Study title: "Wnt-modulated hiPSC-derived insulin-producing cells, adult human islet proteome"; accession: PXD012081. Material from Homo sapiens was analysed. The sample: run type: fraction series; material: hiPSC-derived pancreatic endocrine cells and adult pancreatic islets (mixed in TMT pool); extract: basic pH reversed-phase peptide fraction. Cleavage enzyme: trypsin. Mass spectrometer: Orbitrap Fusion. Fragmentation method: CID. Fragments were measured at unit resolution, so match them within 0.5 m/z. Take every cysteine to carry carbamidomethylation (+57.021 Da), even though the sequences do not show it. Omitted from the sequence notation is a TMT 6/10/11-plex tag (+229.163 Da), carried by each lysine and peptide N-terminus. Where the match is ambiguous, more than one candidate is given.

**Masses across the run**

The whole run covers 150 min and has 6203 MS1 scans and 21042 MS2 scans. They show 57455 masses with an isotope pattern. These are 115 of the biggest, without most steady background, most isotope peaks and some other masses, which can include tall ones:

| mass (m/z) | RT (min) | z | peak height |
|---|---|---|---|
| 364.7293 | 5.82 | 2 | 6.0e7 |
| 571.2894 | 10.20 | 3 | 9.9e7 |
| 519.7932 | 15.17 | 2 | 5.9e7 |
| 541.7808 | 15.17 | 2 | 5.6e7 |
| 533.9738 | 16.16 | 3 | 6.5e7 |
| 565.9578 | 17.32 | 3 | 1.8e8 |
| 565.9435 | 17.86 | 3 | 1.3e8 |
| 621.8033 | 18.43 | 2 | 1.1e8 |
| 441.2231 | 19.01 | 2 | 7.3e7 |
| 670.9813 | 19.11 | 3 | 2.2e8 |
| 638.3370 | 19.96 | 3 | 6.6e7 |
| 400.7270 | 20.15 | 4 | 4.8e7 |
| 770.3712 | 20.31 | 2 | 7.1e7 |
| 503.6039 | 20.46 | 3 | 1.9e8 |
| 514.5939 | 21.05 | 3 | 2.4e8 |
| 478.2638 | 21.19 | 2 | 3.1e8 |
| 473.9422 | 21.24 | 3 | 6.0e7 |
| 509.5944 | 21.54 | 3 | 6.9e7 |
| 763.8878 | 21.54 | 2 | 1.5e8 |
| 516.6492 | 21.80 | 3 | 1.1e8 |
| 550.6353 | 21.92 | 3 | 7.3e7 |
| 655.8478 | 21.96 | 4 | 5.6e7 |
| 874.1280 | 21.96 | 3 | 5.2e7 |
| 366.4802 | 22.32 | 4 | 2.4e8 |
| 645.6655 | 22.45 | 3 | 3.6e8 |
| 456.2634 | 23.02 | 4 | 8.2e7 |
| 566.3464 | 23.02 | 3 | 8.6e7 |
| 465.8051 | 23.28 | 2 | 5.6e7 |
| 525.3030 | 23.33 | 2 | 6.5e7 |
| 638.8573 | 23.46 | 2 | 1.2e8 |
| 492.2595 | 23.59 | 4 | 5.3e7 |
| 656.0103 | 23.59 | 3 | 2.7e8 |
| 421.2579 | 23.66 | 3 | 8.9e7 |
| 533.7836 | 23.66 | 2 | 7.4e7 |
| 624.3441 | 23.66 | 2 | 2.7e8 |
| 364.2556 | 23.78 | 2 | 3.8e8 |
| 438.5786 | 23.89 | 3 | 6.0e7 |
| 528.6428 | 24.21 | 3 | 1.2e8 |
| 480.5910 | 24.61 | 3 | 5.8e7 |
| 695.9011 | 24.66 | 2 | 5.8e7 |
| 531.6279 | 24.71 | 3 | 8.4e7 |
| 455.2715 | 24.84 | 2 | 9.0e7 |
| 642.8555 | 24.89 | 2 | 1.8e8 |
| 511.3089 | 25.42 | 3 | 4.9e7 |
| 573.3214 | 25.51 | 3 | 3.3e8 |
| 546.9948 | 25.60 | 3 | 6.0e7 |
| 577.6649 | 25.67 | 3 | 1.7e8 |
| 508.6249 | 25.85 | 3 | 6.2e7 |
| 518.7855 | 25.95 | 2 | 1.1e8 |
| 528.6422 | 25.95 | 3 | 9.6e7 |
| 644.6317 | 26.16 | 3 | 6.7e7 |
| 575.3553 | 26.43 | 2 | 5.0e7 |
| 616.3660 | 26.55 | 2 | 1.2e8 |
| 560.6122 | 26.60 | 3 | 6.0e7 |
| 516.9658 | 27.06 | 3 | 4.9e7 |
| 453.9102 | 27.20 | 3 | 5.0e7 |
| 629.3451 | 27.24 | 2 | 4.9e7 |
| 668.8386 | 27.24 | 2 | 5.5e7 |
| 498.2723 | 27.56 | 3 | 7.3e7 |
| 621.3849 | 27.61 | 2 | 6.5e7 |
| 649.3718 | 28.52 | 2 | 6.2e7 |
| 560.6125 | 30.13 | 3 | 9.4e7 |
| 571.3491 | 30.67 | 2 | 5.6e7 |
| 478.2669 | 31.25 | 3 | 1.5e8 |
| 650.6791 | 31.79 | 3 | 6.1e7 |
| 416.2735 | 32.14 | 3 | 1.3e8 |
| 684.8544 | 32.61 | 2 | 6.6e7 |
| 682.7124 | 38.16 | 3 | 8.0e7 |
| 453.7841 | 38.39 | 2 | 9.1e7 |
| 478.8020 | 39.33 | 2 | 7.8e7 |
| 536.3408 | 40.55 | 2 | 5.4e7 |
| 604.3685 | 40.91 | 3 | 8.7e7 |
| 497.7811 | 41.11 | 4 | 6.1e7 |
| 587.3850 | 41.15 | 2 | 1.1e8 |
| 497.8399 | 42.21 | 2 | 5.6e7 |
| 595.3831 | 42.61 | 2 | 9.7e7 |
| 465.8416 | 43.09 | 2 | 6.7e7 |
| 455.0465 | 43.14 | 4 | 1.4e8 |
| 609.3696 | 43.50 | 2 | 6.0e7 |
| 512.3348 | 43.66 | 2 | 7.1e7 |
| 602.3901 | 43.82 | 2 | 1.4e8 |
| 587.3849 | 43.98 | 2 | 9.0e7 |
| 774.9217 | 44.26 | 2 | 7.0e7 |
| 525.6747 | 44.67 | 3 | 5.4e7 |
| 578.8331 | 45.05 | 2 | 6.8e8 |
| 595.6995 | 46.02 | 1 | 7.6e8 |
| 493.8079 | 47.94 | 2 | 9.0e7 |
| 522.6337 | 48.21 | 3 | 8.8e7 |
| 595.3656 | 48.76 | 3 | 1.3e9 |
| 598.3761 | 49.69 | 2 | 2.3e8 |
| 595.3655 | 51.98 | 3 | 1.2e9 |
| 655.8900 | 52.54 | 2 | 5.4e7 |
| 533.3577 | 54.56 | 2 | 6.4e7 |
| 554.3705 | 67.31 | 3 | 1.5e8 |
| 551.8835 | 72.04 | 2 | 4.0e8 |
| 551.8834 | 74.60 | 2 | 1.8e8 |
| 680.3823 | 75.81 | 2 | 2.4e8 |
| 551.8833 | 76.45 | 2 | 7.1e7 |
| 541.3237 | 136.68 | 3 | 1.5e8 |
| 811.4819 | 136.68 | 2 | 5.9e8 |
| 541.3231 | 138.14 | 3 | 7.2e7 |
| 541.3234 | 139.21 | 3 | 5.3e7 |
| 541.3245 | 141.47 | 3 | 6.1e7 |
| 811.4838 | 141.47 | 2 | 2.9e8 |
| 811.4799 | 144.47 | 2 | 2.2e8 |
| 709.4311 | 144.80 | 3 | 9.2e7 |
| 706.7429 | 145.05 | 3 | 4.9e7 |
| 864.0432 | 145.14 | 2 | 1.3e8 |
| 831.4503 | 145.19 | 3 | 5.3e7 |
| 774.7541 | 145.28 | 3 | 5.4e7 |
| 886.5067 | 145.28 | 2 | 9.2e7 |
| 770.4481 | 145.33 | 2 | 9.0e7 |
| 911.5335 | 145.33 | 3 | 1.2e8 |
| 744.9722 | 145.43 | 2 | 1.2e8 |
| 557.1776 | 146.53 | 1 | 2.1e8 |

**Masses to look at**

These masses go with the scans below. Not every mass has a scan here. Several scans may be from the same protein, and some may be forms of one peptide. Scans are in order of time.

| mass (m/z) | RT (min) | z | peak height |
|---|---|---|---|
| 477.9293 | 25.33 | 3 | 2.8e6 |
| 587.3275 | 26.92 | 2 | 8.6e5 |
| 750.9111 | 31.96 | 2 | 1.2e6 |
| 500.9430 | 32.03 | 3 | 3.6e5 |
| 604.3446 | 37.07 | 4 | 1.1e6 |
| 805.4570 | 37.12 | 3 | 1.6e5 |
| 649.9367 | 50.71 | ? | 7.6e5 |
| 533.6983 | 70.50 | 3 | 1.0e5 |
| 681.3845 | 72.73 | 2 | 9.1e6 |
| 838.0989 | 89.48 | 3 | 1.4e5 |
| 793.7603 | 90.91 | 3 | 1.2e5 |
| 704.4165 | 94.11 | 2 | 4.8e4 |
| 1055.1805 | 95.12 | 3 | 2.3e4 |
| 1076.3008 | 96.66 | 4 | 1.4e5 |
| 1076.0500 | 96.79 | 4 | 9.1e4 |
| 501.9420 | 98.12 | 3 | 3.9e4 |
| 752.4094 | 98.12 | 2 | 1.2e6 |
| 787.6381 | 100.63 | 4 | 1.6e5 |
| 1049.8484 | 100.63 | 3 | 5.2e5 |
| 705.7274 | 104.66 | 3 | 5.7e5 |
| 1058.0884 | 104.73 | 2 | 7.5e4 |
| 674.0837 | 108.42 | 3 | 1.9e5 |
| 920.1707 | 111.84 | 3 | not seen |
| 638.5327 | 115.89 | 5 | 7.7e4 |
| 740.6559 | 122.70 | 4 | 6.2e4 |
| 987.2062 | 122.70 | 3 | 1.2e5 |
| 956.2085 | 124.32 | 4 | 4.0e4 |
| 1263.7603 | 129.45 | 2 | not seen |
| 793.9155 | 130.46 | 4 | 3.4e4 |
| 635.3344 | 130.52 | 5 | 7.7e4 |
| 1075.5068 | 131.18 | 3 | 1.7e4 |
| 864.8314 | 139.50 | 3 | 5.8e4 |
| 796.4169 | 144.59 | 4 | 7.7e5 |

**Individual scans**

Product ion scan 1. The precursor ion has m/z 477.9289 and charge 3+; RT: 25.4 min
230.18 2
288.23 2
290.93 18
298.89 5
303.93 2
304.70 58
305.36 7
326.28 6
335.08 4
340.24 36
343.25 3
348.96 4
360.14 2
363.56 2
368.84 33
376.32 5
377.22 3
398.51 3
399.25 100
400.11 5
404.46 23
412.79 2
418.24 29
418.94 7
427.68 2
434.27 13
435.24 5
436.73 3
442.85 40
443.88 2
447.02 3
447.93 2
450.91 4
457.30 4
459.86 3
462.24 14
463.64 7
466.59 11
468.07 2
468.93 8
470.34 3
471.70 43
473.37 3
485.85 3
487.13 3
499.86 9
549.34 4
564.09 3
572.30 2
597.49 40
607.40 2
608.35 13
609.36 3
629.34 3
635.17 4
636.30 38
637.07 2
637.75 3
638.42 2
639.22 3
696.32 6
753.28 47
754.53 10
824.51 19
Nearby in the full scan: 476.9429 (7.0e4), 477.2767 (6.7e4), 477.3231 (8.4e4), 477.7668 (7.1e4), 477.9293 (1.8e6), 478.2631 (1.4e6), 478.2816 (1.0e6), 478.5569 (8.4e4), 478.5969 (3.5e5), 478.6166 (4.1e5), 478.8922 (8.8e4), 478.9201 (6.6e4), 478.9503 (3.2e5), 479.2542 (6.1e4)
Shortlist:
- LQHAGVYVCR	very strong, 99%
Protein: Protogenin (PRTG, Q2VWP7)
Fragment ions: [(335.08, "y(2)"), (434.27, "y(3)"), (597.49, "y(4)"), (696.32, "y(5)"), (753.28, "y(6)"), (824.51, "y(7)"), (412.79, "y(7)++"), (343.25, "b(1)"), (608.35, "b(3)"), (304.70, "b(3)++"), (340.24, "b(4)++"), (368.84, "b(5)++"), (418.24, "b(6)++"), (499.86, "b(7)++"), (435.24, "y(3) isotope"), (609.36, "b(3) isotope")]

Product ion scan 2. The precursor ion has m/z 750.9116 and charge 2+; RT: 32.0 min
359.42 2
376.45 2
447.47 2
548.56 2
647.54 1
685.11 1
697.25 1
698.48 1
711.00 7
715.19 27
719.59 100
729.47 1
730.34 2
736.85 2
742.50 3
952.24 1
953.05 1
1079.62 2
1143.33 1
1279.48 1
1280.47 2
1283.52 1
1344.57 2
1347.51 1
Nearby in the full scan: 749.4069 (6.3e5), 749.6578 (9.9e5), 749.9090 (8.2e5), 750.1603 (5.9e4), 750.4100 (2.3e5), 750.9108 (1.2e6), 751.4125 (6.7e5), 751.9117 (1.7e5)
Shortlist:
- EFSNM(ox)VTAK	strong, 90%
Protein: Neuroserpin (SERPINI1, Q99574)
Fragment ions: [(376.45, "y(1)"), (447.47, "y(2)"), (548.56, "y(3)")]

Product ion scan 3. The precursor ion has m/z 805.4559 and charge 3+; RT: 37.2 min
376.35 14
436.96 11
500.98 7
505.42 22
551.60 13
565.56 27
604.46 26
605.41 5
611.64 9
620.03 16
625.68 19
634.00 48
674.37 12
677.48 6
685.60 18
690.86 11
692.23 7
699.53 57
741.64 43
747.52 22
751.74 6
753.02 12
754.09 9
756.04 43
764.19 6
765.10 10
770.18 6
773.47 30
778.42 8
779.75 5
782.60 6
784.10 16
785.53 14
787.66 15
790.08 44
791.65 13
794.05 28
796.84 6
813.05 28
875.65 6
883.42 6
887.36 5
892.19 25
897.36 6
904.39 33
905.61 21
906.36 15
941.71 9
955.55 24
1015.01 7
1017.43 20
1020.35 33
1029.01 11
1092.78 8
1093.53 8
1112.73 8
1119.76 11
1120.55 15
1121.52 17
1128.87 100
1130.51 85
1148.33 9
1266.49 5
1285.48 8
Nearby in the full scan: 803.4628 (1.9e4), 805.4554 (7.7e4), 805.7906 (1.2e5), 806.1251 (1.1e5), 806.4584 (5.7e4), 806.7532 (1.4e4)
Shortlist:
- RKEQEHMINWVEK	very strong, 99%
Protein: ATP synthase peripheral stalk subunit b, mitochondrial (ATP5PB, P24539)
Fragment ions: [(376.35, "y(1)"), (505.42, "y(2)"), (790.08, "y(4)"), (904.39, "y(5)"), (1017.43, "y(6)"), (1148.33, "y(7)"), (1285.48, "y(8)"), (1015.01, "y(12)++"), (436.96, "b(3)++"), (1266.49, "b(6)"), (634.00, "b(6)++"), (699.53, "b(7)++"), (756.04, "b(8)++"), (813.05, "b(9)++"), (955.55, "b(11)++"), (1020.35, "b(12)++"), (887.36, "y(5)-NH3"), (604.46, "y(3) or b(10)+++")]

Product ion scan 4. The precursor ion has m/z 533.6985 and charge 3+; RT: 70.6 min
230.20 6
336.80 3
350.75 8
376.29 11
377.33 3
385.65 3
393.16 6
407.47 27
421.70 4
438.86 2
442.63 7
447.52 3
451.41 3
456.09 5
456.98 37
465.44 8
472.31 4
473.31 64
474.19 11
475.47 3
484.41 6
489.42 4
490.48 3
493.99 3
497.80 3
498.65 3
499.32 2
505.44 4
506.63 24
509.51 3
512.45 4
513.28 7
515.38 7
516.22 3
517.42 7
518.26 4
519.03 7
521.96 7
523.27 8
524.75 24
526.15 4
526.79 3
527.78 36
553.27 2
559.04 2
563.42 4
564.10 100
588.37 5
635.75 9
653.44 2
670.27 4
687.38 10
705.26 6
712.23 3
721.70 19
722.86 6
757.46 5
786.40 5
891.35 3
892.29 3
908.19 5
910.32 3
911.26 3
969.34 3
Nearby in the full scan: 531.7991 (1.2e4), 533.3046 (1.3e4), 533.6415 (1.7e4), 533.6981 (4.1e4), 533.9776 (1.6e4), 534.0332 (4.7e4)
Shortlist:
- KLLVVDPK	very strong, 99%
Protein: Serine/threonine-protein kinase Chk2 (CHEK2, O96017)
Fragment ions: [(376.29, "y(1)"), (473.31, "y(2)"), (588.37, "y(3)"), (687.38, "y(4)"), (786.40, "y(5)"), (407.47, "b(3)++"), (456.98, "b(4)++"), (564.10, "b(6)++"), (506.63, "b(5)++ or y(7)++"), (527.78, "prec-H2O+++"), (377.33, "y(1) isotope"), (474.19, "y(2) isotope")]

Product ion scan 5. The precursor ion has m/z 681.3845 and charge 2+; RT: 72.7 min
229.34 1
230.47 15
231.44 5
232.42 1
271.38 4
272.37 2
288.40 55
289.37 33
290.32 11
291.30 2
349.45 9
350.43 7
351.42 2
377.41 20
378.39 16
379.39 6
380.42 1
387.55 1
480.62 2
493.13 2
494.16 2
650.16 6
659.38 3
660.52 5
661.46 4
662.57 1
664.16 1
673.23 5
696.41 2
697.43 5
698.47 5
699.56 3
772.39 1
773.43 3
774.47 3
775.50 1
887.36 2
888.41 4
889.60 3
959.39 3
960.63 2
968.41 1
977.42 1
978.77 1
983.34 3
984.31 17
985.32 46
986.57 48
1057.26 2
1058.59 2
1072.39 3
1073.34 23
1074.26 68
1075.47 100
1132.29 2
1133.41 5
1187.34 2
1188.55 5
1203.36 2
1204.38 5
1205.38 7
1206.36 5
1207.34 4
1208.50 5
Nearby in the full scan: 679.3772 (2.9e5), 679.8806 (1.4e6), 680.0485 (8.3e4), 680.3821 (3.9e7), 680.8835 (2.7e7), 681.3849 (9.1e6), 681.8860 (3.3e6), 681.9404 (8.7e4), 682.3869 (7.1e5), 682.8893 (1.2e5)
Shortlist:
- FPLNRQAMR	weak, 40%
Protein: Carboxylesterase 4A (CES4A, Q5XG92), if the peptide is right
Fragment ions: [(888.41, "y(7)"), (985.32, "y(8)"), (349.45, "a(1)"), (377.41, "b(1) or y(3)")]

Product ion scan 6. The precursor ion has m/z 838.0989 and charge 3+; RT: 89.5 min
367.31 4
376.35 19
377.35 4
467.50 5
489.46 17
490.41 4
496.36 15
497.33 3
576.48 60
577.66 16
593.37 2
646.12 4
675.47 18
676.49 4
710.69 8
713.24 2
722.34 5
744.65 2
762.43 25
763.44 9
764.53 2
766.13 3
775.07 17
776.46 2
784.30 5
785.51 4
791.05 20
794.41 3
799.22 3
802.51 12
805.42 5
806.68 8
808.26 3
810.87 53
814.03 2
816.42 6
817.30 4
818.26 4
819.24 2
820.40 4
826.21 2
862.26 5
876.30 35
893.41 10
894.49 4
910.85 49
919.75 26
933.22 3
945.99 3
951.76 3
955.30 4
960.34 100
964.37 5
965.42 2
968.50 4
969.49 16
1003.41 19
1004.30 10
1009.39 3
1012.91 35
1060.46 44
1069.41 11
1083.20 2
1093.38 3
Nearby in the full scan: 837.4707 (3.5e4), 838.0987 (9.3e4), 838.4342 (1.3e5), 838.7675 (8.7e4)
Shortlist:
- HEPENPPPYEEAMSVSLK	very strong, 99%
Protein: Reticulon-4 (RTN4, Q9NQC3)
Fragment ions: [(376.35, "y(1)"), (489.46, "y(2)"), (576.48, "y(3)"), (675.47, "y(4)"), (762.43, "y(5)"), (367.31, "b(1)"), (496.36, "b(2)"), (593.37, "b(3)"), (722.34, "b(4)"), (710.69, "b(10)++"), (775.07, "b(11)++"), (810.87, "b(12)++"), (876.30, "b(13)++"), (919.75, "b(14)++"), (1012.91, "b(16)++"), (1069.41, "b(17)++"), (960.34, "y(15)++ or b(15)-H2O++"), (377.35, "y(1) isotope"), (490.41, "y(2) isotope"), (497.33, "b(2) isotope"), (577.66, "y(3) isotope"), (676.49, "y(4) isotope"), (763.44, "y(5) isotope")]

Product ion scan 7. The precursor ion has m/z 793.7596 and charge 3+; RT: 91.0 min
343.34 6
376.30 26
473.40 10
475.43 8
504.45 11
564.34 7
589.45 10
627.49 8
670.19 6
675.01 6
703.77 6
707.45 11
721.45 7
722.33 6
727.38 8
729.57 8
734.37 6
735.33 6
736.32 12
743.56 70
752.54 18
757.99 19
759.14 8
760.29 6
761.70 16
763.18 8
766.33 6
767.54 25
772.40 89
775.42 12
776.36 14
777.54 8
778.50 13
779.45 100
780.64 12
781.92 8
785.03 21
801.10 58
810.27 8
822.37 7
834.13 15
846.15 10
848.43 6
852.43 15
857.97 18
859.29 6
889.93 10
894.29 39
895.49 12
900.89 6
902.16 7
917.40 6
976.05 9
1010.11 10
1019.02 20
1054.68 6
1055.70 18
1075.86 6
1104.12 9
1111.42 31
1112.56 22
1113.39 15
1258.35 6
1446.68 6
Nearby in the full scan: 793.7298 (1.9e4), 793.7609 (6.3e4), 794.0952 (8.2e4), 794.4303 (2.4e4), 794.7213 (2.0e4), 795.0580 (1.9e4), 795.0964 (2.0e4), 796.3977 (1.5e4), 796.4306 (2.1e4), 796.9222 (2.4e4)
Shortlist:
- ISFSDDFSKN(deam)GSATSK	strong, 90%
Protein: Reticulon-4 (RTN4, Q9NQC3)
Fragment ions: [(376.30, "y(1)"), (564.34, "y(3)"), (902.16, "y(13)++"), (1019.02, "y(15)++"), (343.34, "b(1)"), (1010.11, "y(15)-H2O++"), (743.56, "y(10)++ or b(9)++"), (779.45, "y(6) or b(5)"), (801.10, "y(11)++ or b(10)++"), (894.29, "b(6) or y(7)")]

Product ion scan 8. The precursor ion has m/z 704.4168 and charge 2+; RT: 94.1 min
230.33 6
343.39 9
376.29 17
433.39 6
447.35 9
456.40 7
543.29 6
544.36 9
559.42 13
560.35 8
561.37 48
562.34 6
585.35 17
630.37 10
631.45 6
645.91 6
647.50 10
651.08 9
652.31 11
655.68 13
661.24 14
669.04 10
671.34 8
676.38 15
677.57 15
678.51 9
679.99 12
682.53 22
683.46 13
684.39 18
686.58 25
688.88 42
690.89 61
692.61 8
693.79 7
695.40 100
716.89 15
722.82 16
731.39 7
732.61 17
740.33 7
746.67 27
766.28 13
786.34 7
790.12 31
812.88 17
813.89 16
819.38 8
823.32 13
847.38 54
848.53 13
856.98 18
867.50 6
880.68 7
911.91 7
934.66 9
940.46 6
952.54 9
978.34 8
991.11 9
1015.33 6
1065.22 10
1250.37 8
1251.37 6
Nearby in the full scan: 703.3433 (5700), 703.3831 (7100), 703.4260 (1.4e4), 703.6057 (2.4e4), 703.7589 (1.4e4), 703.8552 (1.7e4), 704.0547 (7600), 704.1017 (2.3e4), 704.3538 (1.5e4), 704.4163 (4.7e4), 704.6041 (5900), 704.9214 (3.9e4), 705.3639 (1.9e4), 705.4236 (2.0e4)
Shortlist:
- LLEFN(deam)QGK	very strong, 99%
Protein: Glycine--tRNA ligase (GARS1, P41250)
Fragment ions: [(376.29, "y(1)"), (433.39, "y(2)"), (561.37, "y(3)"), (676.38, "y(4)"), (823.32, "y(5)"), (952.54, "y(6)"), (343.39, "b(1)"), (456.40, "b(2)"), (585.35, "b(3)"), (847.38, "b(5)"), (543.29, "y(3)-H2O"), (544.36, "y(3)-NH3"), (695.40, "prec-H2O++"), (562.34, "y(3) isotope"), (848.53, "b(5) isotope")]

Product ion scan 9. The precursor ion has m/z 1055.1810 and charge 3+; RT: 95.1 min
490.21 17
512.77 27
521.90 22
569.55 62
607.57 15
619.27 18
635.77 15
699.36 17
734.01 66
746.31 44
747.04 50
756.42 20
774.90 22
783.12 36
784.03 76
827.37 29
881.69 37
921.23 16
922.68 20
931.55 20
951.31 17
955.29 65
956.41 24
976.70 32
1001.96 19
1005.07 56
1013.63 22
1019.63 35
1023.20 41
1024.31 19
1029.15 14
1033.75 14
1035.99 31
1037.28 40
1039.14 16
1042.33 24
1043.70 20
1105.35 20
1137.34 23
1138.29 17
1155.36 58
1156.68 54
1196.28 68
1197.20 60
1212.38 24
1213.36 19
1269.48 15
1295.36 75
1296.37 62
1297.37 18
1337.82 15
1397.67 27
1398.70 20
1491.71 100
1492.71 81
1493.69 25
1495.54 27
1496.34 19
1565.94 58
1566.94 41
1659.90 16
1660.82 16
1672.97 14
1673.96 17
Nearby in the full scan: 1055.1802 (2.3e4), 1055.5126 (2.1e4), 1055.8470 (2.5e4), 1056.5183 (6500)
Shortlist: unassigned

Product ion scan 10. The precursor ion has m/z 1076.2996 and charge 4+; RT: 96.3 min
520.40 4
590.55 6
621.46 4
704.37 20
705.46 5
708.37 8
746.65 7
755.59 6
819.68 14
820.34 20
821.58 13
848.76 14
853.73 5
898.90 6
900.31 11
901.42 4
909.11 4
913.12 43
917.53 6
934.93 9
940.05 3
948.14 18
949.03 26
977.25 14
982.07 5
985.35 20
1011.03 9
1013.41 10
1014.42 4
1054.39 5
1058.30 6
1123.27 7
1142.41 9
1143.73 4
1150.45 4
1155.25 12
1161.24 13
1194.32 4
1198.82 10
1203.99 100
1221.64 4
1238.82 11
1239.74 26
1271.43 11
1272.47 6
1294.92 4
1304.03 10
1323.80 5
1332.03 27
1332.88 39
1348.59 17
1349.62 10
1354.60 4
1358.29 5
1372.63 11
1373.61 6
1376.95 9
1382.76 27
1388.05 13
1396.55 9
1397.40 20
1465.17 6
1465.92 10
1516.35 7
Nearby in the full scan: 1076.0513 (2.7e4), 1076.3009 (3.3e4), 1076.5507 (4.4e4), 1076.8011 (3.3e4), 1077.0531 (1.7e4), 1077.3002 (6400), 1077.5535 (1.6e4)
Shortlist:
- SSSVNPVLEETHEGEAPGCEEQKPTSEILSTSGK selected as M+1	strong, 85%
Protein: Thiamine transporter 2 (SLC19A3, Q9BZV2)
Fragment ions: [(520.40, "y(3)"), (621.46, "y(4)"), (708.37, "y(5)"), (1150.45, "y(9)"), (1348.59, "y(11)"), (982.07, "y(14)++"), (1155.25, "y(17)++"), (1203.99, "y(18)++"), (1304.03, "y(20)++"), (1332.03, "y(21)++"), (1396.55, "y(22)++"), (1465.17, "y(23)++"), (977.25, "y(23)+++"), (1011.03, "y(24)+++"), (704.37, "b(5)"), (900.31, "b(7)"), (1013.41, "b(8)"), (1142.41, "b(9)"), (1271.43, "b(10)"), (1372.63, "b(11)"), (819.68, "b(13)++"), (848.76, "b(14)++"), (913.12, "b(15)++"), (1198.82, "b(29)+++"), (1354.60, "b(11)-H2O"), (985.35, "b(23)+++ or a(8)"), (705.46, "b(5) isotope"), (901.42, "b(7) isotope"), (1014.42, "b(8) isotope"), (1272.47, "b(10) isotope"), (1349.62, "y(11) isotope"), (1373.61, "b(11) isotope")]

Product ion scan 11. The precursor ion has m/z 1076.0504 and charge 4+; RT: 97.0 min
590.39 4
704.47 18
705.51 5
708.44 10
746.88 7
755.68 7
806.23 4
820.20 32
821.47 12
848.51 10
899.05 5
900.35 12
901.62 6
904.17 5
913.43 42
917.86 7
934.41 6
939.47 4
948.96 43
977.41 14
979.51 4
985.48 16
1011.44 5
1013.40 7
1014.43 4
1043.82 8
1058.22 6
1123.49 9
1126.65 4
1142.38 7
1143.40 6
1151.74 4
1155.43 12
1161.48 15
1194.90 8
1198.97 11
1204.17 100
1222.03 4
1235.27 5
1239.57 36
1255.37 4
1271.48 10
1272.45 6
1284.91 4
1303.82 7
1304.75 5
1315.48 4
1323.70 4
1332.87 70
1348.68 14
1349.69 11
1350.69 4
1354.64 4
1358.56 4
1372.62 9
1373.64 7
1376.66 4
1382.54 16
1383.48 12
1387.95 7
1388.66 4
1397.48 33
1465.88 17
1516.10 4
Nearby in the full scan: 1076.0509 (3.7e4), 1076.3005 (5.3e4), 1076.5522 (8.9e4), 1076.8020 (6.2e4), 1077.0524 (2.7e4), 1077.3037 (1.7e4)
Shortlist:
- SSSVNPVLEETHEGEAPGCEEQKPTSEILSTSGK	very strong, 99%
Protein: Thiamine transporter 2 (SLC19A3, Q9BZV2)
Fragment ions: [(708.44, "y(5)"), (821.47, "y(6)"), (934.41, "y(7)"), (1348.68, "y(11)"), (1126.65, "y(16)++"), (1155.43, "y(17)++"), (1239.57, "y(19)++"), (1303.82, "y(20)++"), (977.41, "y(23)+++"), (590.39, "b(4)"), (704.47, "b(5)"), (900.35, "b(7)"), (1013.40, "b(8)"), (1271.48, "b(10)"), (1372.62, "b(11)"), (820.20, "b(13)++"), (848.51, "b(14)++"), (913.43, "b(15)++"), (1123.49, "b(27)+++"), (1198.97, "b(29)+++"), (1354.64, "b(11)-H2O"), (985.48, "a(8) or b(23)+++"), (705.51, "b(5) isotope"), (1014.43, "b(8) isotope"), (1272.45, "b(10) isotope"), (1349.69, "y(11) isotope"), (1373.64, "b(11) isotope")]

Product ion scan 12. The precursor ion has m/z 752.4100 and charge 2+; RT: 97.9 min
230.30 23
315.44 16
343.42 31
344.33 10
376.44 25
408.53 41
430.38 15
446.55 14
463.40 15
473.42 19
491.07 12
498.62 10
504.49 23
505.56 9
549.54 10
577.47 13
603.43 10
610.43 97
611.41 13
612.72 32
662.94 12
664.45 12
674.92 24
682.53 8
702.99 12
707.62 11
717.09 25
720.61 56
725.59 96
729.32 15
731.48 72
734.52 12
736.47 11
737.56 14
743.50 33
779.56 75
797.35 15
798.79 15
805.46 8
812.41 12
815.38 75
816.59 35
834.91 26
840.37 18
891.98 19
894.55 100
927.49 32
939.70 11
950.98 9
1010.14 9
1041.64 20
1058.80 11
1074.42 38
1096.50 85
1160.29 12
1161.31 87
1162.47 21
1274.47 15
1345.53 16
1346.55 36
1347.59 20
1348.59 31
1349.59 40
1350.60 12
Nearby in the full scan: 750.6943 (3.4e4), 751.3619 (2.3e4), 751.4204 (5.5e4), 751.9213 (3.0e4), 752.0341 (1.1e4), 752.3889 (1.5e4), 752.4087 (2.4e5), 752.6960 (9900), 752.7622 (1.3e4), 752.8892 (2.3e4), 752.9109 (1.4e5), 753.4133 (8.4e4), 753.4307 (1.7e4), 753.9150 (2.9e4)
Shortlist:
- ISFSDDFSK	very strong, 99%
Protein: Reticulon-4 (RTN4, Q9NQC3)
Fragment ions: [(376.44, "y(1)"), (463.40, "y(2)"), (610.43, "y(3)"), (725.59, "y(4)"), (840.37, "y(5)"), (927.49, "y(6)"), (1074.42, "y(7)"), (1161.31, "y(8)"), (343.42, "b(1)"), (430.38, "b(2)"), (577.47, "b(3)"), (664.45, "b(4)"), (779.56, "b(5)"), (894.55, "b(6)"), (1041.64, "b(7)"), (315.44, "a(1)"), (549.54, "a(3)"), (743.50, "prec-H2O++"), (611.41, "y(3) isotope"), (1162.47, "y(8) isotope")]

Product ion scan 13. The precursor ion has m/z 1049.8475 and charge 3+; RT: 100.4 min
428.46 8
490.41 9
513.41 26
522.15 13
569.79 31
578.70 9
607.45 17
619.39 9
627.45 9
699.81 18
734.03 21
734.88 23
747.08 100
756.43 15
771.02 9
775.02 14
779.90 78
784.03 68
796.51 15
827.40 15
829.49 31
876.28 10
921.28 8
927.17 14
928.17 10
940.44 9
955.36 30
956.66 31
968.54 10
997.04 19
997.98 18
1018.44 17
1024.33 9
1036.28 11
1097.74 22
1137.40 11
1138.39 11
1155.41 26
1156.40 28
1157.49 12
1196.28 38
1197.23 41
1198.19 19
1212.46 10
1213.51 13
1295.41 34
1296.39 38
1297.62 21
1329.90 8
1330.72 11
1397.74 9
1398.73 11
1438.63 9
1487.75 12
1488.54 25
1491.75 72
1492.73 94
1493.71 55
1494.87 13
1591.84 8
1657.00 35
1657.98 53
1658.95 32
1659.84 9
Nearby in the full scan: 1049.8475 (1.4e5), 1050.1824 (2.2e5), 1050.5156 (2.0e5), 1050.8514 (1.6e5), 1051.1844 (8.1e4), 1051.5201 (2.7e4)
Shortlist:
- VVAQEAQSLGGQCVPVVCDSSQESEVR	very strong, 99%
Protein: Dehydrogenase/reductase SDR family member 1 (DHRS1, Q96LJ7)
Fragment ions: [(619.39, "y(5)"), (747.08, "y(6)"), (921.28, "y(8)"), (1036.28, "y(9)"), (1196.28, "y(10)"), (1295.41, "y(11)"), (1491.75, "y(13)"), (876.28, "y(15)++"), (968.54, "y(17)++"), (997.04, "y(18)++"), (756.43, "b(5)"), (827.40, "b(6)"), (955.36, "b(7)"), (1155.41, "b(9)"), (1212.46, "b(10)"), (1397.74, "b(12)"), (779.90, "b(13)++"), (927.17, "b(16)++"), (1329.90, "b(23)++"), (1024.33, "b(8)-H2O"), (1137.40, "b(9)-H2O"), (1138.39, "b(9)-NH3")]

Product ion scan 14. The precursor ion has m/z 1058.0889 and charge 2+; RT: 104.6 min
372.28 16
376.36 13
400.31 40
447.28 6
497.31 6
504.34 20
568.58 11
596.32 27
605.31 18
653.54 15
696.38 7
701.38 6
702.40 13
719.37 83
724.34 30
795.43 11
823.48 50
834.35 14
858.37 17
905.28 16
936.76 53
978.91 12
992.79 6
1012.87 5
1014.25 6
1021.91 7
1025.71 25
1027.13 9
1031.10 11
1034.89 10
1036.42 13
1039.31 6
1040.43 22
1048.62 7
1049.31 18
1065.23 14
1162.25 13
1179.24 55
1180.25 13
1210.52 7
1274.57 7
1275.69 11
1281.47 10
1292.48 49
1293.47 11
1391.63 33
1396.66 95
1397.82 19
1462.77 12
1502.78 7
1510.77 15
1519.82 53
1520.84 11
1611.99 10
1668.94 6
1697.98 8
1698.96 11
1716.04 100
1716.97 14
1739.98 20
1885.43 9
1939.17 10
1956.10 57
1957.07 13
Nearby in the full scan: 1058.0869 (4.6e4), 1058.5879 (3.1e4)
Shortlist:
- GLPVGAVINCADNTGAK	very strong, 99%
Protein: Large ribosomal subunit protein uL14 (RPL23, P62829)
Fragment ions: [(376.36, "y(1)"), (447.28, "y(2)"), (504.34, "y(3)"), (605.31, "y(4)"), (719.37, "y(5)"), (834.35, "y(6)"), (905.28, "y(7)"), (1065.23, "y(8)"), (1179.24, "y(9)"), (1292.48, "y(10)"), (1391.63, "y(11)"), (1462.77, "y(12)"), (1519.82, "y(13)"), (1716.04, "y(15)"), (858.37, "y(15)++"), (400.31, "b(2)"), (497.31, "b(3)"), (596.32, "b(4)"), (653.54, "b(5)"), (724.34, "b(6)"), (823.48, "b(7)"), (936.76, "b(8)"), (1210.52, "b(10)"), (1281.47, "b(11)"), (1396.66, "b(12)"), (1510.77, "b(13)"), (1611.99, "b(14)"), (1668.94, "b(15)"), (1739.98, "b(16)"), (701.38, "y(5)-H2O"), (702.40, "y(5)-NH3"), (1048.62, "y(8)-NH3"), (1274.57, "y(10)-H2O"), (1275.69, "y(10)-NH3"), (1502.78, "y(13)-NH3"), (1697.98, "y(15)-H2O"), (1698.96, "y(15)-NH3"), (372.28, "a(2)"), (795.43, "a(7)"), (1049.31, "prec-H2O++"), (1180.25, "y(9) isotope"), (1293.47, "y(10) isotope"), (1397.82, "b(12) isotope"), (1520.84, "y(13) isotope"), (1716.97, "y(15) isotope")]

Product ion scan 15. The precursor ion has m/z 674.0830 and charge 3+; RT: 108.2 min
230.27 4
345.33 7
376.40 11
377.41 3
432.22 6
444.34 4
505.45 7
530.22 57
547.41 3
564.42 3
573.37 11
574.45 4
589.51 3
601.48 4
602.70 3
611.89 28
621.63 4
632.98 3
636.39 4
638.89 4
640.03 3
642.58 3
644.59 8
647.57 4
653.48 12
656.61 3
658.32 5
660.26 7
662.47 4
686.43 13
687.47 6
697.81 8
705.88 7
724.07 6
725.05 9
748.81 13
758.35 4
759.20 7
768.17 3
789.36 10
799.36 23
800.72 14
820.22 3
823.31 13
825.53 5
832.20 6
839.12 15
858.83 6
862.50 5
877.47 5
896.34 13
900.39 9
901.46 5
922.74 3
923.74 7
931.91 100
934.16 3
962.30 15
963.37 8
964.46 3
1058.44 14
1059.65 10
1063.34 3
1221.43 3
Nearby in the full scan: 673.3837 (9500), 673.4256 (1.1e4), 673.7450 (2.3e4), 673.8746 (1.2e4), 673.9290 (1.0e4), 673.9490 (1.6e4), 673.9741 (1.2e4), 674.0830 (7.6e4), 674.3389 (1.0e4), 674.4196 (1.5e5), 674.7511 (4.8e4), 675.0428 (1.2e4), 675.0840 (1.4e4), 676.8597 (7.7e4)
Shortlist:
- DVELLYPVKEK	very strong, 99%
Protein: Epoxide hydrolase 1 (EPHX1, P07099)
Fragment ions: [(376.40, "y(1)"), (505.45, "y(2)"), (862.50, "y(3)"), (789.36, "y(9)++"), (345.33, "b(1)"), (444.34, "b(2)"), (573.37, "b(3)"), (686.43, "b(4)"), (799.36, "b(5)"), (823.31, "b(10)++"), (530.22, "y(5)++ or b(7)++"), (377.41, "y(1) isotope"), (574.45, "b(3) isotope"), (687.47, "b(4) isotope")]

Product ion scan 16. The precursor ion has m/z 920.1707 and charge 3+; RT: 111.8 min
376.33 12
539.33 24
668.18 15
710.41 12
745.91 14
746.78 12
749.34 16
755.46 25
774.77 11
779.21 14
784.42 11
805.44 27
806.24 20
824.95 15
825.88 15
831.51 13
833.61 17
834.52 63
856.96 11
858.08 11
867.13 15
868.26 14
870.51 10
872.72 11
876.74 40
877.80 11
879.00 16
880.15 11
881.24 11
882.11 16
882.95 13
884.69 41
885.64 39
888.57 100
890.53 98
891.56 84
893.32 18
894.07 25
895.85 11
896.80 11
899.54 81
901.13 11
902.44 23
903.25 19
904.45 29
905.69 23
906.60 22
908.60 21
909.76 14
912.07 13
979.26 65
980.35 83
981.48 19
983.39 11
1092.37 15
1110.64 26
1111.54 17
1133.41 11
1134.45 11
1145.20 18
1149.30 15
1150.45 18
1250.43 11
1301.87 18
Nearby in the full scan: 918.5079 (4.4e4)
Shortlist:
- RVSSTWTTTTSATGLPTLEPAPVR	strong, 90%
Protein: cGMP-inhibited 3',5'-cyclic phosphodiesterase 3A (PDE3A, Q14432)
Fragment ions: [(539.33, "y(5)"), (668.18, "y(6)"), (979.26, "y(9)"), (856.96, "y(17)++"), (805.44, "b(13)++"), (890.53, "b(15)++"), (1110.64, "b(19)++")]

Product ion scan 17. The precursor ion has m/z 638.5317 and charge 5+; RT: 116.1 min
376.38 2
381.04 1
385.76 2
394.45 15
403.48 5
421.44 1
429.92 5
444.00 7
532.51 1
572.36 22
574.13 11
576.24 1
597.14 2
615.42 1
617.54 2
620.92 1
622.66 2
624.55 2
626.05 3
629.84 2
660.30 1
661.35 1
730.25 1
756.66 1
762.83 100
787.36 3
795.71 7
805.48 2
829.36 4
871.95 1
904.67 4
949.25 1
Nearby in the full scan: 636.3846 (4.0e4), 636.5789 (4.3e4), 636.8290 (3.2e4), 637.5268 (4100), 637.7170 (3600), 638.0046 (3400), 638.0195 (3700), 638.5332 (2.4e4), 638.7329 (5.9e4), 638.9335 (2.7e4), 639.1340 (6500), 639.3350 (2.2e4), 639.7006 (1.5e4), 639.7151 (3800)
Shortlist:
- AQM(ox)QTVPNAGHWIHADRPQDFIAAIR	weak, 45%
- HIEPELAGRDSPIRAEM(ox)PGNLQHYGR	very weak, 10%
Protein: sn-1-specific diacylglycerol lipase ABHD11 (ABHD11, Q8NFV4), if the peptide is right
Fragment ions, assuming the first: [(762.83, "y(20)+++"), (829.36, "y(22)+++"), (904.67, "b(6)"), (394.45, "y(7)-H2O++ or b(5)-H2O++")]

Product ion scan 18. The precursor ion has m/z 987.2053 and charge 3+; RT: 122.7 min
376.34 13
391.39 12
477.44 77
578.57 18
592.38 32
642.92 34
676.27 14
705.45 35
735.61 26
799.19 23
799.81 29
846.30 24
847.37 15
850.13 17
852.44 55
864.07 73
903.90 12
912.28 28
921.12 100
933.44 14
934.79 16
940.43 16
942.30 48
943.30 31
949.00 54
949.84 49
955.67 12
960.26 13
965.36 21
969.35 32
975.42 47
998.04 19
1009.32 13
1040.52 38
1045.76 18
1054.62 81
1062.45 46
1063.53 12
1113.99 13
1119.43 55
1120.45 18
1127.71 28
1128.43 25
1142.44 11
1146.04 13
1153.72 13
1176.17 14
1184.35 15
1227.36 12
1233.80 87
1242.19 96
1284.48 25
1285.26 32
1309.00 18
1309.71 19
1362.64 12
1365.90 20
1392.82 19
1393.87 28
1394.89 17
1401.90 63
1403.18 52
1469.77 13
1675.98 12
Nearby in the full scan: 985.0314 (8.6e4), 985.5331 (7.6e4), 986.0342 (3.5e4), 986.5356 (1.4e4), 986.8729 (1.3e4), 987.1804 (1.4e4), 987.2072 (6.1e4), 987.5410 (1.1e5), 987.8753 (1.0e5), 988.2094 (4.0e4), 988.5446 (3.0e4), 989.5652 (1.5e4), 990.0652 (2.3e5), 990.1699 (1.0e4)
Shortlist:
- LYYKEEGQQENGPIFLDTK	very strong, 99%
Protein: Protogenin (PRTG, Q2VWP7)
Fragment ions: [(376.34, "y(1)"), (477.44, "y(2)"), (592.38, "y(3)"), (705.45, "y(4)"), (852.44, "y(5)"), (965.36, "y(6)"), (1062.45, "y(7)"), (1233.80, "y(9)"), (1362.64, "y(10)"), (1675.98, "y(13)"), (1146.04, "y(16)++"), (1309.00, "y(18)++"), (578.57, "b(5)++"), (642.92, "b(6)++"), (1469.77, "b(8)"), (735.61, "b(8)++"), (799.81, "b(9)++"), (864.07, "b(10)++"), (921.12, "b(11)++"), (998.04, "b(13)++"), (1054.62, "b(14)++"), (1128.43, "b(15)++"), (1242.19, "b(17)++"), (912.28, "b(11)-H2O++"), (940.43, "b(12)-H2O++"), (1045.76, "b(14)-H2O++ or y(7)-NH3"), (1119.43, "y(8) or b(15)-H2O++"), (1063.53, "y(7) isotope")]

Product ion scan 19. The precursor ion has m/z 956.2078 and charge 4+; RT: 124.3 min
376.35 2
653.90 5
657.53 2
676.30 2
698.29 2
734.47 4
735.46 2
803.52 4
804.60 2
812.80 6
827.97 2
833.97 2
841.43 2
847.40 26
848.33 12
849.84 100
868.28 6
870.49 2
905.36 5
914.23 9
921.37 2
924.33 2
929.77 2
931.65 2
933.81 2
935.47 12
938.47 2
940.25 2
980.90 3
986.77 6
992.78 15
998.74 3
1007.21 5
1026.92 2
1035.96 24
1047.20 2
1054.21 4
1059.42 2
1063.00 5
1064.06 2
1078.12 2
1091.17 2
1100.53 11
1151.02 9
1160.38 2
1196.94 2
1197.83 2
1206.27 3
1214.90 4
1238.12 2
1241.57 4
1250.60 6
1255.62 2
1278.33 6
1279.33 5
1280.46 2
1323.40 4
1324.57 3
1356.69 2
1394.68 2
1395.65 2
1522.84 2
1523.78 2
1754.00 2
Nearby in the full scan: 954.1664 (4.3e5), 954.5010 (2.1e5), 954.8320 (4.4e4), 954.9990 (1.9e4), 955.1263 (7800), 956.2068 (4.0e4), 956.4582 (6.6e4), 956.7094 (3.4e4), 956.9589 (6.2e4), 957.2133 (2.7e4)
Shortlist:
- VLYEIPDTYAQTEGDAEPPRPDAGGPNSDFNTR	strong, 90%
Protein: Proline-rich protein 15-like protein (PRR15L, Q9BU68)
Fragment ions: [(849.84, "y(16)++"), (914.23, "y(17)++"), (1035.96, "y(20)++"), (992.78, "y(28)+++"), (734.47, "b(4)"), (847.40, "b(5)"), (1394.68, "b(10)"), (1063.00, "b(17)++"), (735.46, "b(4) isotope"), (848.33, "b(5) isotope"), (1395.65, "b(10) isotope")]

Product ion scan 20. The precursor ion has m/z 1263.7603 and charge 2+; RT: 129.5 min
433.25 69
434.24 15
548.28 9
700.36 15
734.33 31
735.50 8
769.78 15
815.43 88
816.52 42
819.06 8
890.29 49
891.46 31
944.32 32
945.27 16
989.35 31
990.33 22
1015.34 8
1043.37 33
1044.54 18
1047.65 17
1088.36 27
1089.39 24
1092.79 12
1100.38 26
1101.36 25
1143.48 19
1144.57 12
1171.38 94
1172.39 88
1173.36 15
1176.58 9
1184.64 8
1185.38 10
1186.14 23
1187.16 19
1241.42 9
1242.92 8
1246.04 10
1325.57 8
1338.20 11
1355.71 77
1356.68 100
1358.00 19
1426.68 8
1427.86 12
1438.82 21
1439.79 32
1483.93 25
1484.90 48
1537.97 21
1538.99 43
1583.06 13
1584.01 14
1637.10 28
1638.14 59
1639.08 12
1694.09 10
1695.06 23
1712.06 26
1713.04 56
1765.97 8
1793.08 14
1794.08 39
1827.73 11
Shortlist:
- IKDEVGAPGIVVGVSVDGK	very strong, 99%
Protein: Serine beta-lactamase-like protein LACTB, mitochondrial (LACTB, P83111)
Fragment ions: [(433.25, "y(2)"), (548.28, "y(3)"), (734.33, "y(5)"), (890.29, "y(7)"), (989.35, "y(8)"), (1088.36, "y(9)"), (1355.71, "y(12)"), (1426.68, "y(13)"), (1483.93, "y(14)"), (1712.06, "y(16)"), (1092.79, "y(18)++"), (700.36, "b(2)"), (815.43, "b(3)"), (944.32, "b(4)"), (1043.37, "b(5)"), (1100.38, "b(6)"), (1171.38, "b(7)"), (1325.57, "b(9)"), (1438.82, "b(10)"), (1537.97, "b(11)"), (819.06, "b(12)++"), (1793.08, "b(14)"), (1047.65, "b(17)++"), (1184.64, "y(10)-NH3"), (1143.48, "a(7)"), (434.24, "y(2) isotope"), (735.50, "y(5) isotope"), (816.52, "b(3) isotope"), (891.46, "y(7) isotope"), (945.27, "b(4) isotope"), (990.33, "y(8) isotope"), (1044.54, "b(5) isotope"), (1172.39, "b(7) isotope")]

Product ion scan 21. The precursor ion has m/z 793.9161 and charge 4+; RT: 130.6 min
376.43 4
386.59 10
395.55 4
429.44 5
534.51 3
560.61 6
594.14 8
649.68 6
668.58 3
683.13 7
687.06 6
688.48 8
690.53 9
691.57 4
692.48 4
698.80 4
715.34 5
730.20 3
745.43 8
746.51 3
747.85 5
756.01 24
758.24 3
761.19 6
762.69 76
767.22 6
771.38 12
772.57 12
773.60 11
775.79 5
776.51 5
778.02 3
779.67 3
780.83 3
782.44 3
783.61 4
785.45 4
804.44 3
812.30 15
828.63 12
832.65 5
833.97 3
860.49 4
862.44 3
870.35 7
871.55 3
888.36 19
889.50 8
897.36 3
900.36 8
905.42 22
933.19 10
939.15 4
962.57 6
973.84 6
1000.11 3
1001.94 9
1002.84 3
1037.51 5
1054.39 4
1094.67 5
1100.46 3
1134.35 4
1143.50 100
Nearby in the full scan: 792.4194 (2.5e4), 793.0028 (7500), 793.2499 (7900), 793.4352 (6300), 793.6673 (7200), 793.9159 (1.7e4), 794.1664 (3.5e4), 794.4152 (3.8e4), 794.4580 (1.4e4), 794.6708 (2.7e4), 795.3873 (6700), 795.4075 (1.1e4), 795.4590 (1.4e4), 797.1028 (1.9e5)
Shortlist:
- AQMQTVPNAGHWIHADRPQDFIAAIR	very strong, 99%
Protein: sn-1-specific diacylglycerol lipase ABHD11 (ABHD11, Q8NFV4)
Fragment ions: [(690.53, "y(6)"), (594.14, "y(10)++"), (812.30, "y(14)++"), (905.42, "y(15)++"), (973.84, "y(16)++"), (1001.94, "y(17)++"), (1094.67, "y(19)++"), (1143.50, "y(20)++"), (762.69, "y(20)+++"), (429.44, "b(2)"), (688.48, "b(4)"), (888.36, "b(6)"), (832.65, "b(13)++"), (828.63, "b(20)+++"), (771.38, "b(5)-H2O"), (772.57, "b(5)-NH3"), (691.57, "y(6) isotope"), (889.50, "b(6) isotope")]

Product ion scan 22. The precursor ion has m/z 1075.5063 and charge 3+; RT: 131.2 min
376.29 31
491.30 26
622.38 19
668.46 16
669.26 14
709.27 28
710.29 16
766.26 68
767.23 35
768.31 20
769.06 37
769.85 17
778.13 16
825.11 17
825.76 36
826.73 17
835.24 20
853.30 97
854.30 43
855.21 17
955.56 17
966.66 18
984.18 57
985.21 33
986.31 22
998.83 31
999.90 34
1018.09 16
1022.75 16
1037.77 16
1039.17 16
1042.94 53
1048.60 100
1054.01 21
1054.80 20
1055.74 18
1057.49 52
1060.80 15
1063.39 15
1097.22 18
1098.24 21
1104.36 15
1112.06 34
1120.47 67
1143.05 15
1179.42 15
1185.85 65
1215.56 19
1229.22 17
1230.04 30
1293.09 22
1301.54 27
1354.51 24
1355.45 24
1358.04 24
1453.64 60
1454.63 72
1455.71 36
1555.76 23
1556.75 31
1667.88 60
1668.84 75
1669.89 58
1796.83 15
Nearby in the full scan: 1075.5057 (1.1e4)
Shortlist:
- GEDLCANDSYVTIQNSELMSGSMDK selected as M+2	strong, 90%
Protein: DNA-directed RNA polymerase III subunit RPC1 (POLR3A, O14802)
Fragment ions: [(376.29, "y(1)"), (491.30, "y(2)"), (622.38, "y(3)"), (709.27, "y(4)"), (766.26, "y(5)"), (853.30, "y(6)"), (984.18, "y(7)"), (1555.76, "y(12)"), (1668.84, "y(13)"), (835.24, "y(13)++"), (1104.36, "b(8)"), (1354.51, "b(10)"), (1453.64, "b(11)"), (1667.88, "b(13)"), (955.56, "b(15)++"), (998.83, "b(16)++"), (1063.39, "b(17)++"), (1120.47, "b(18)++"), (1185.85, "b(19)++"), (1229.22, "b(20)++"), (1301.54, "b(22)++"), (769.06, "b(12)-H2O++"), (778.13, "b(12)++ or y(12)++"), (710.29, "y(4) isotope"), (767.23, "y(5) isotope"), (854.30, "y(6) isotope"), (985.21, "y(7) isotope"), (1355.45, "b(10) isotope"), (1669.89, "y(13) isotope")]

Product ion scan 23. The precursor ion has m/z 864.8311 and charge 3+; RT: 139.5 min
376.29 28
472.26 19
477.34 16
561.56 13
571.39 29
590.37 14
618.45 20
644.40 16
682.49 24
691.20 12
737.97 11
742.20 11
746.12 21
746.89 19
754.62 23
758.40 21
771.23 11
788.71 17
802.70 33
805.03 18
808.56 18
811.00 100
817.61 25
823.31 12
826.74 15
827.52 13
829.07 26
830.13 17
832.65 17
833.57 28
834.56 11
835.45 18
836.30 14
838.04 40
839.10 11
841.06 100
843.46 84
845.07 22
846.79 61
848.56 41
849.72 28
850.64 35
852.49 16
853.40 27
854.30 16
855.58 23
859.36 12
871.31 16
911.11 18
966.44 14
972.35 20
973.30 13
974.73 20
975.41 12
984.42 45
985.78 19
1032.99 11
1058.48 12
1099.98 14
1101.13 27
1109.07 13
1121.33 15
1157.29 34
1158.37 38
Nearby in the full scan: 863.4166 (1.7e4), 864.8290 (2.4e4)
Shortlist:
- LVSN(deam)NILHNQQELPTALTK	weak, 55%
- LVSNN(deam)ILHNQQELPTALTK	weak, 45%
Protein: Reticulon-4 (RTN4, Q9NQC3)
Fragment ions, assuming the first: [(376.29, "y(1)"), (477.34, "y(2)"), (590.37, "y(3)"), (805.03, "y(12)++"), (975.41, "y(15)++"), (644.40, "b(4)"), (758.40, "b(5)"), (984.42, "b(7)"), (561.56, "b(8)++"), (618.45, "b(9)++"), (682.49, "b(10)++"), (811.00, "b(12)++"), (1058.48, "b(17)++"), (1109.07, "b(18)++")]

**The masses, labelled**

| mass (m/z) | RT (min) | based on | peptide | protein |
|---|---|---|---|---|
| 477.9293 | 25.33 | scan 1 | LQHAGVYVCR | PRTG |
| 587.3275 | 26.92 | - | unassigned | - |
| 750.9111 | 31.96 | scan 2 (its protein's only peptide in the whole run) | EFSNM(ox)VTAK | SERPINI1 (rests on one peptide) |
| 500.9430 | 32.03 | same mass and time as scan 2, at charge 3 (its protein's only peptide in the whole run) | EFSNM(ox)VTAK | SERPINI1 (rests on one peptide) |
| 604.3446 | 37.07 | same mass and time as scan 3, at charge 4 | RKEQEHMINWVEK | ATP5PB |
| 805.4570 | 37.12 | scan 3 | RKEQEHMINWVEK | ATP5PB |
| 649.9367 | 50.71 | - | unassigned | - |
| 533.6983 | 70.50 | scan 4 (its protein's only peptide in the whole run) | KLLVVDPK | CHEK2 (rests on one peptide) |
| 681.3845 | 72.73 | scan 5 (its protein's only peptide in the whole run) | FPLNRQAMR (only a guess) | CES4A, if the peptide is right (rests on one peptide) |
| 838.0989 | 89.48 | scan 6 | HEPENPPPYEEAMSVSLK | RTN4 |
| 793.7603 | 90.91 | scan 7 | ISFSDDFSKN(deam)GSATSK | RTN4 |
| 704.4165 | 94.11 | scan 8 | LLEFN(deam)QGK | GARS1 |
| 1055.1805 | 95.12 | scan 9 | unassigned | - |
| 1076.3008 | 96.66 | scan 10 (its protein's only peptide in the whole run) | SSSVNPVLEETHEGEAPGCEEQKPTSEILSTSGK selected as M+1 | SLC19A3 (rests on one peptide) |
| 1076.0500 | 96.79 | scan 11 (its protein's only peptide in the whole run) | SSSVNPVLEETHEGEAPGCEEQKPTSEILSTSGK | SLC19A3 (rests on one peptide) |
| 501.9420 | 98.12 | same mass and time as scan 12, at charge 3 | ISFSDDFSK | RTN4 |
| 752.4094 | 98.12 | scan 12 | ISFSDDFSK | RTN4 |
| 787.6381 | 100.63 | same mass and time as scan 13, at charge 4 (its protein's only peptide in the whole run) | VVAQEAQSLGGQCVPVVCDSSQESEVR | DHRS1 (rests on one peptide) |
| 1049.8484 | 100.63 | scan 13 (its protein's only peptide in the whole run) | VVAQEAQSLGGQCVPVVCDSSQESEVR | DHRS1 (rests on one peptide) |
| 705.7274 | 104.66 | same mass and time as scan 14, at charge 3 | GLPVGAVINCADNTGAK | RPL23 |
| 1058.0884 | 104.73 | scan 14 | GLPVGAVINCADNTGAK | RPL23 |
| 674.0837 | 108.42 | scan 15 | DVELLYPVKEK | EPHX1 |
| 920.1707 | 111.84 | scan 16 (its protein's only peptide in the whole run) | RVSSTWTTTTSATGLPTLEPAPVR | PDE3A (rests on one peptide) |
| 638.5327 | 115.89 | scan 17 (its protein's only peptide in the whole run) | AQM(ox)QTVPNAGHWIHADRPQDFIAAIR (only a guess) | ABHD11, if the peptide is right (rests on one peptide) |
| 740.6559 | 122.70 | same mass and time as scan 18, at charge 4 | LYYKEEGQQENGPIFLDTK | PRTG |
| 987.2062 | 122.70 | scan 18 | LYYKEEGQQENGPIFLDTK | PRTG |
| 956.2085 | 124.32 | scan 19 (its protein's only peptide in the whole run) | VLYEIPDTYAQTEGDAEPPRPDAGGPNSDFNTR | PRR15L (rests on one peptide) |
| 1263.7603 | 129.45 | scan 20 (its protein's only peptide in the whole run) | IKDEVGAPGIVVGVSVDGK | LACTB (rests on one peptide) |
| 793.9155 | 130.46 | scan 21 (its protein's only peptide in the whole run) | AQMQTVPNAGHWIHADRPQDFIAAIR | ABHD11 (rests on one peptide) |
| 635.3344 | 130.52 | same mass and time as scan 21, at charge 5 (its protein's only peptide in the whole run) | AQMQTVPNAGHWIHADRPQDFIAAIR | ABHD11 (rests on one peptide) |
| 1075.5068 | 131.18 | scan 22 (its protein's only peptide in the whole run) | GEDLCANDSYVTIQNSELMSGSMDK selected as M+2 | POLR3A (rests on one peptide) |
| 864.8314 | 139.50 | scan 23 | LVSN(deam)NILHNQQELPTALTK (site uncertain) | RTN4 |
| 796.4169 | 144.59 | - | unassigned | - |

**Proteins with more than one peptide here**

- Scans 1 and 18: 2 peptides of Protogenin (PRTG, Q2VWP7). These scans cover residues 296-305 and 653-671 of its 1150 residues.
- Scans 6, 7, 12 and 23: 4 peptides of Reticulon-4 (RTN4, Q9NQC3). These scans cover residues 334-352, 651-668 and 932-947 of its 1192 residues.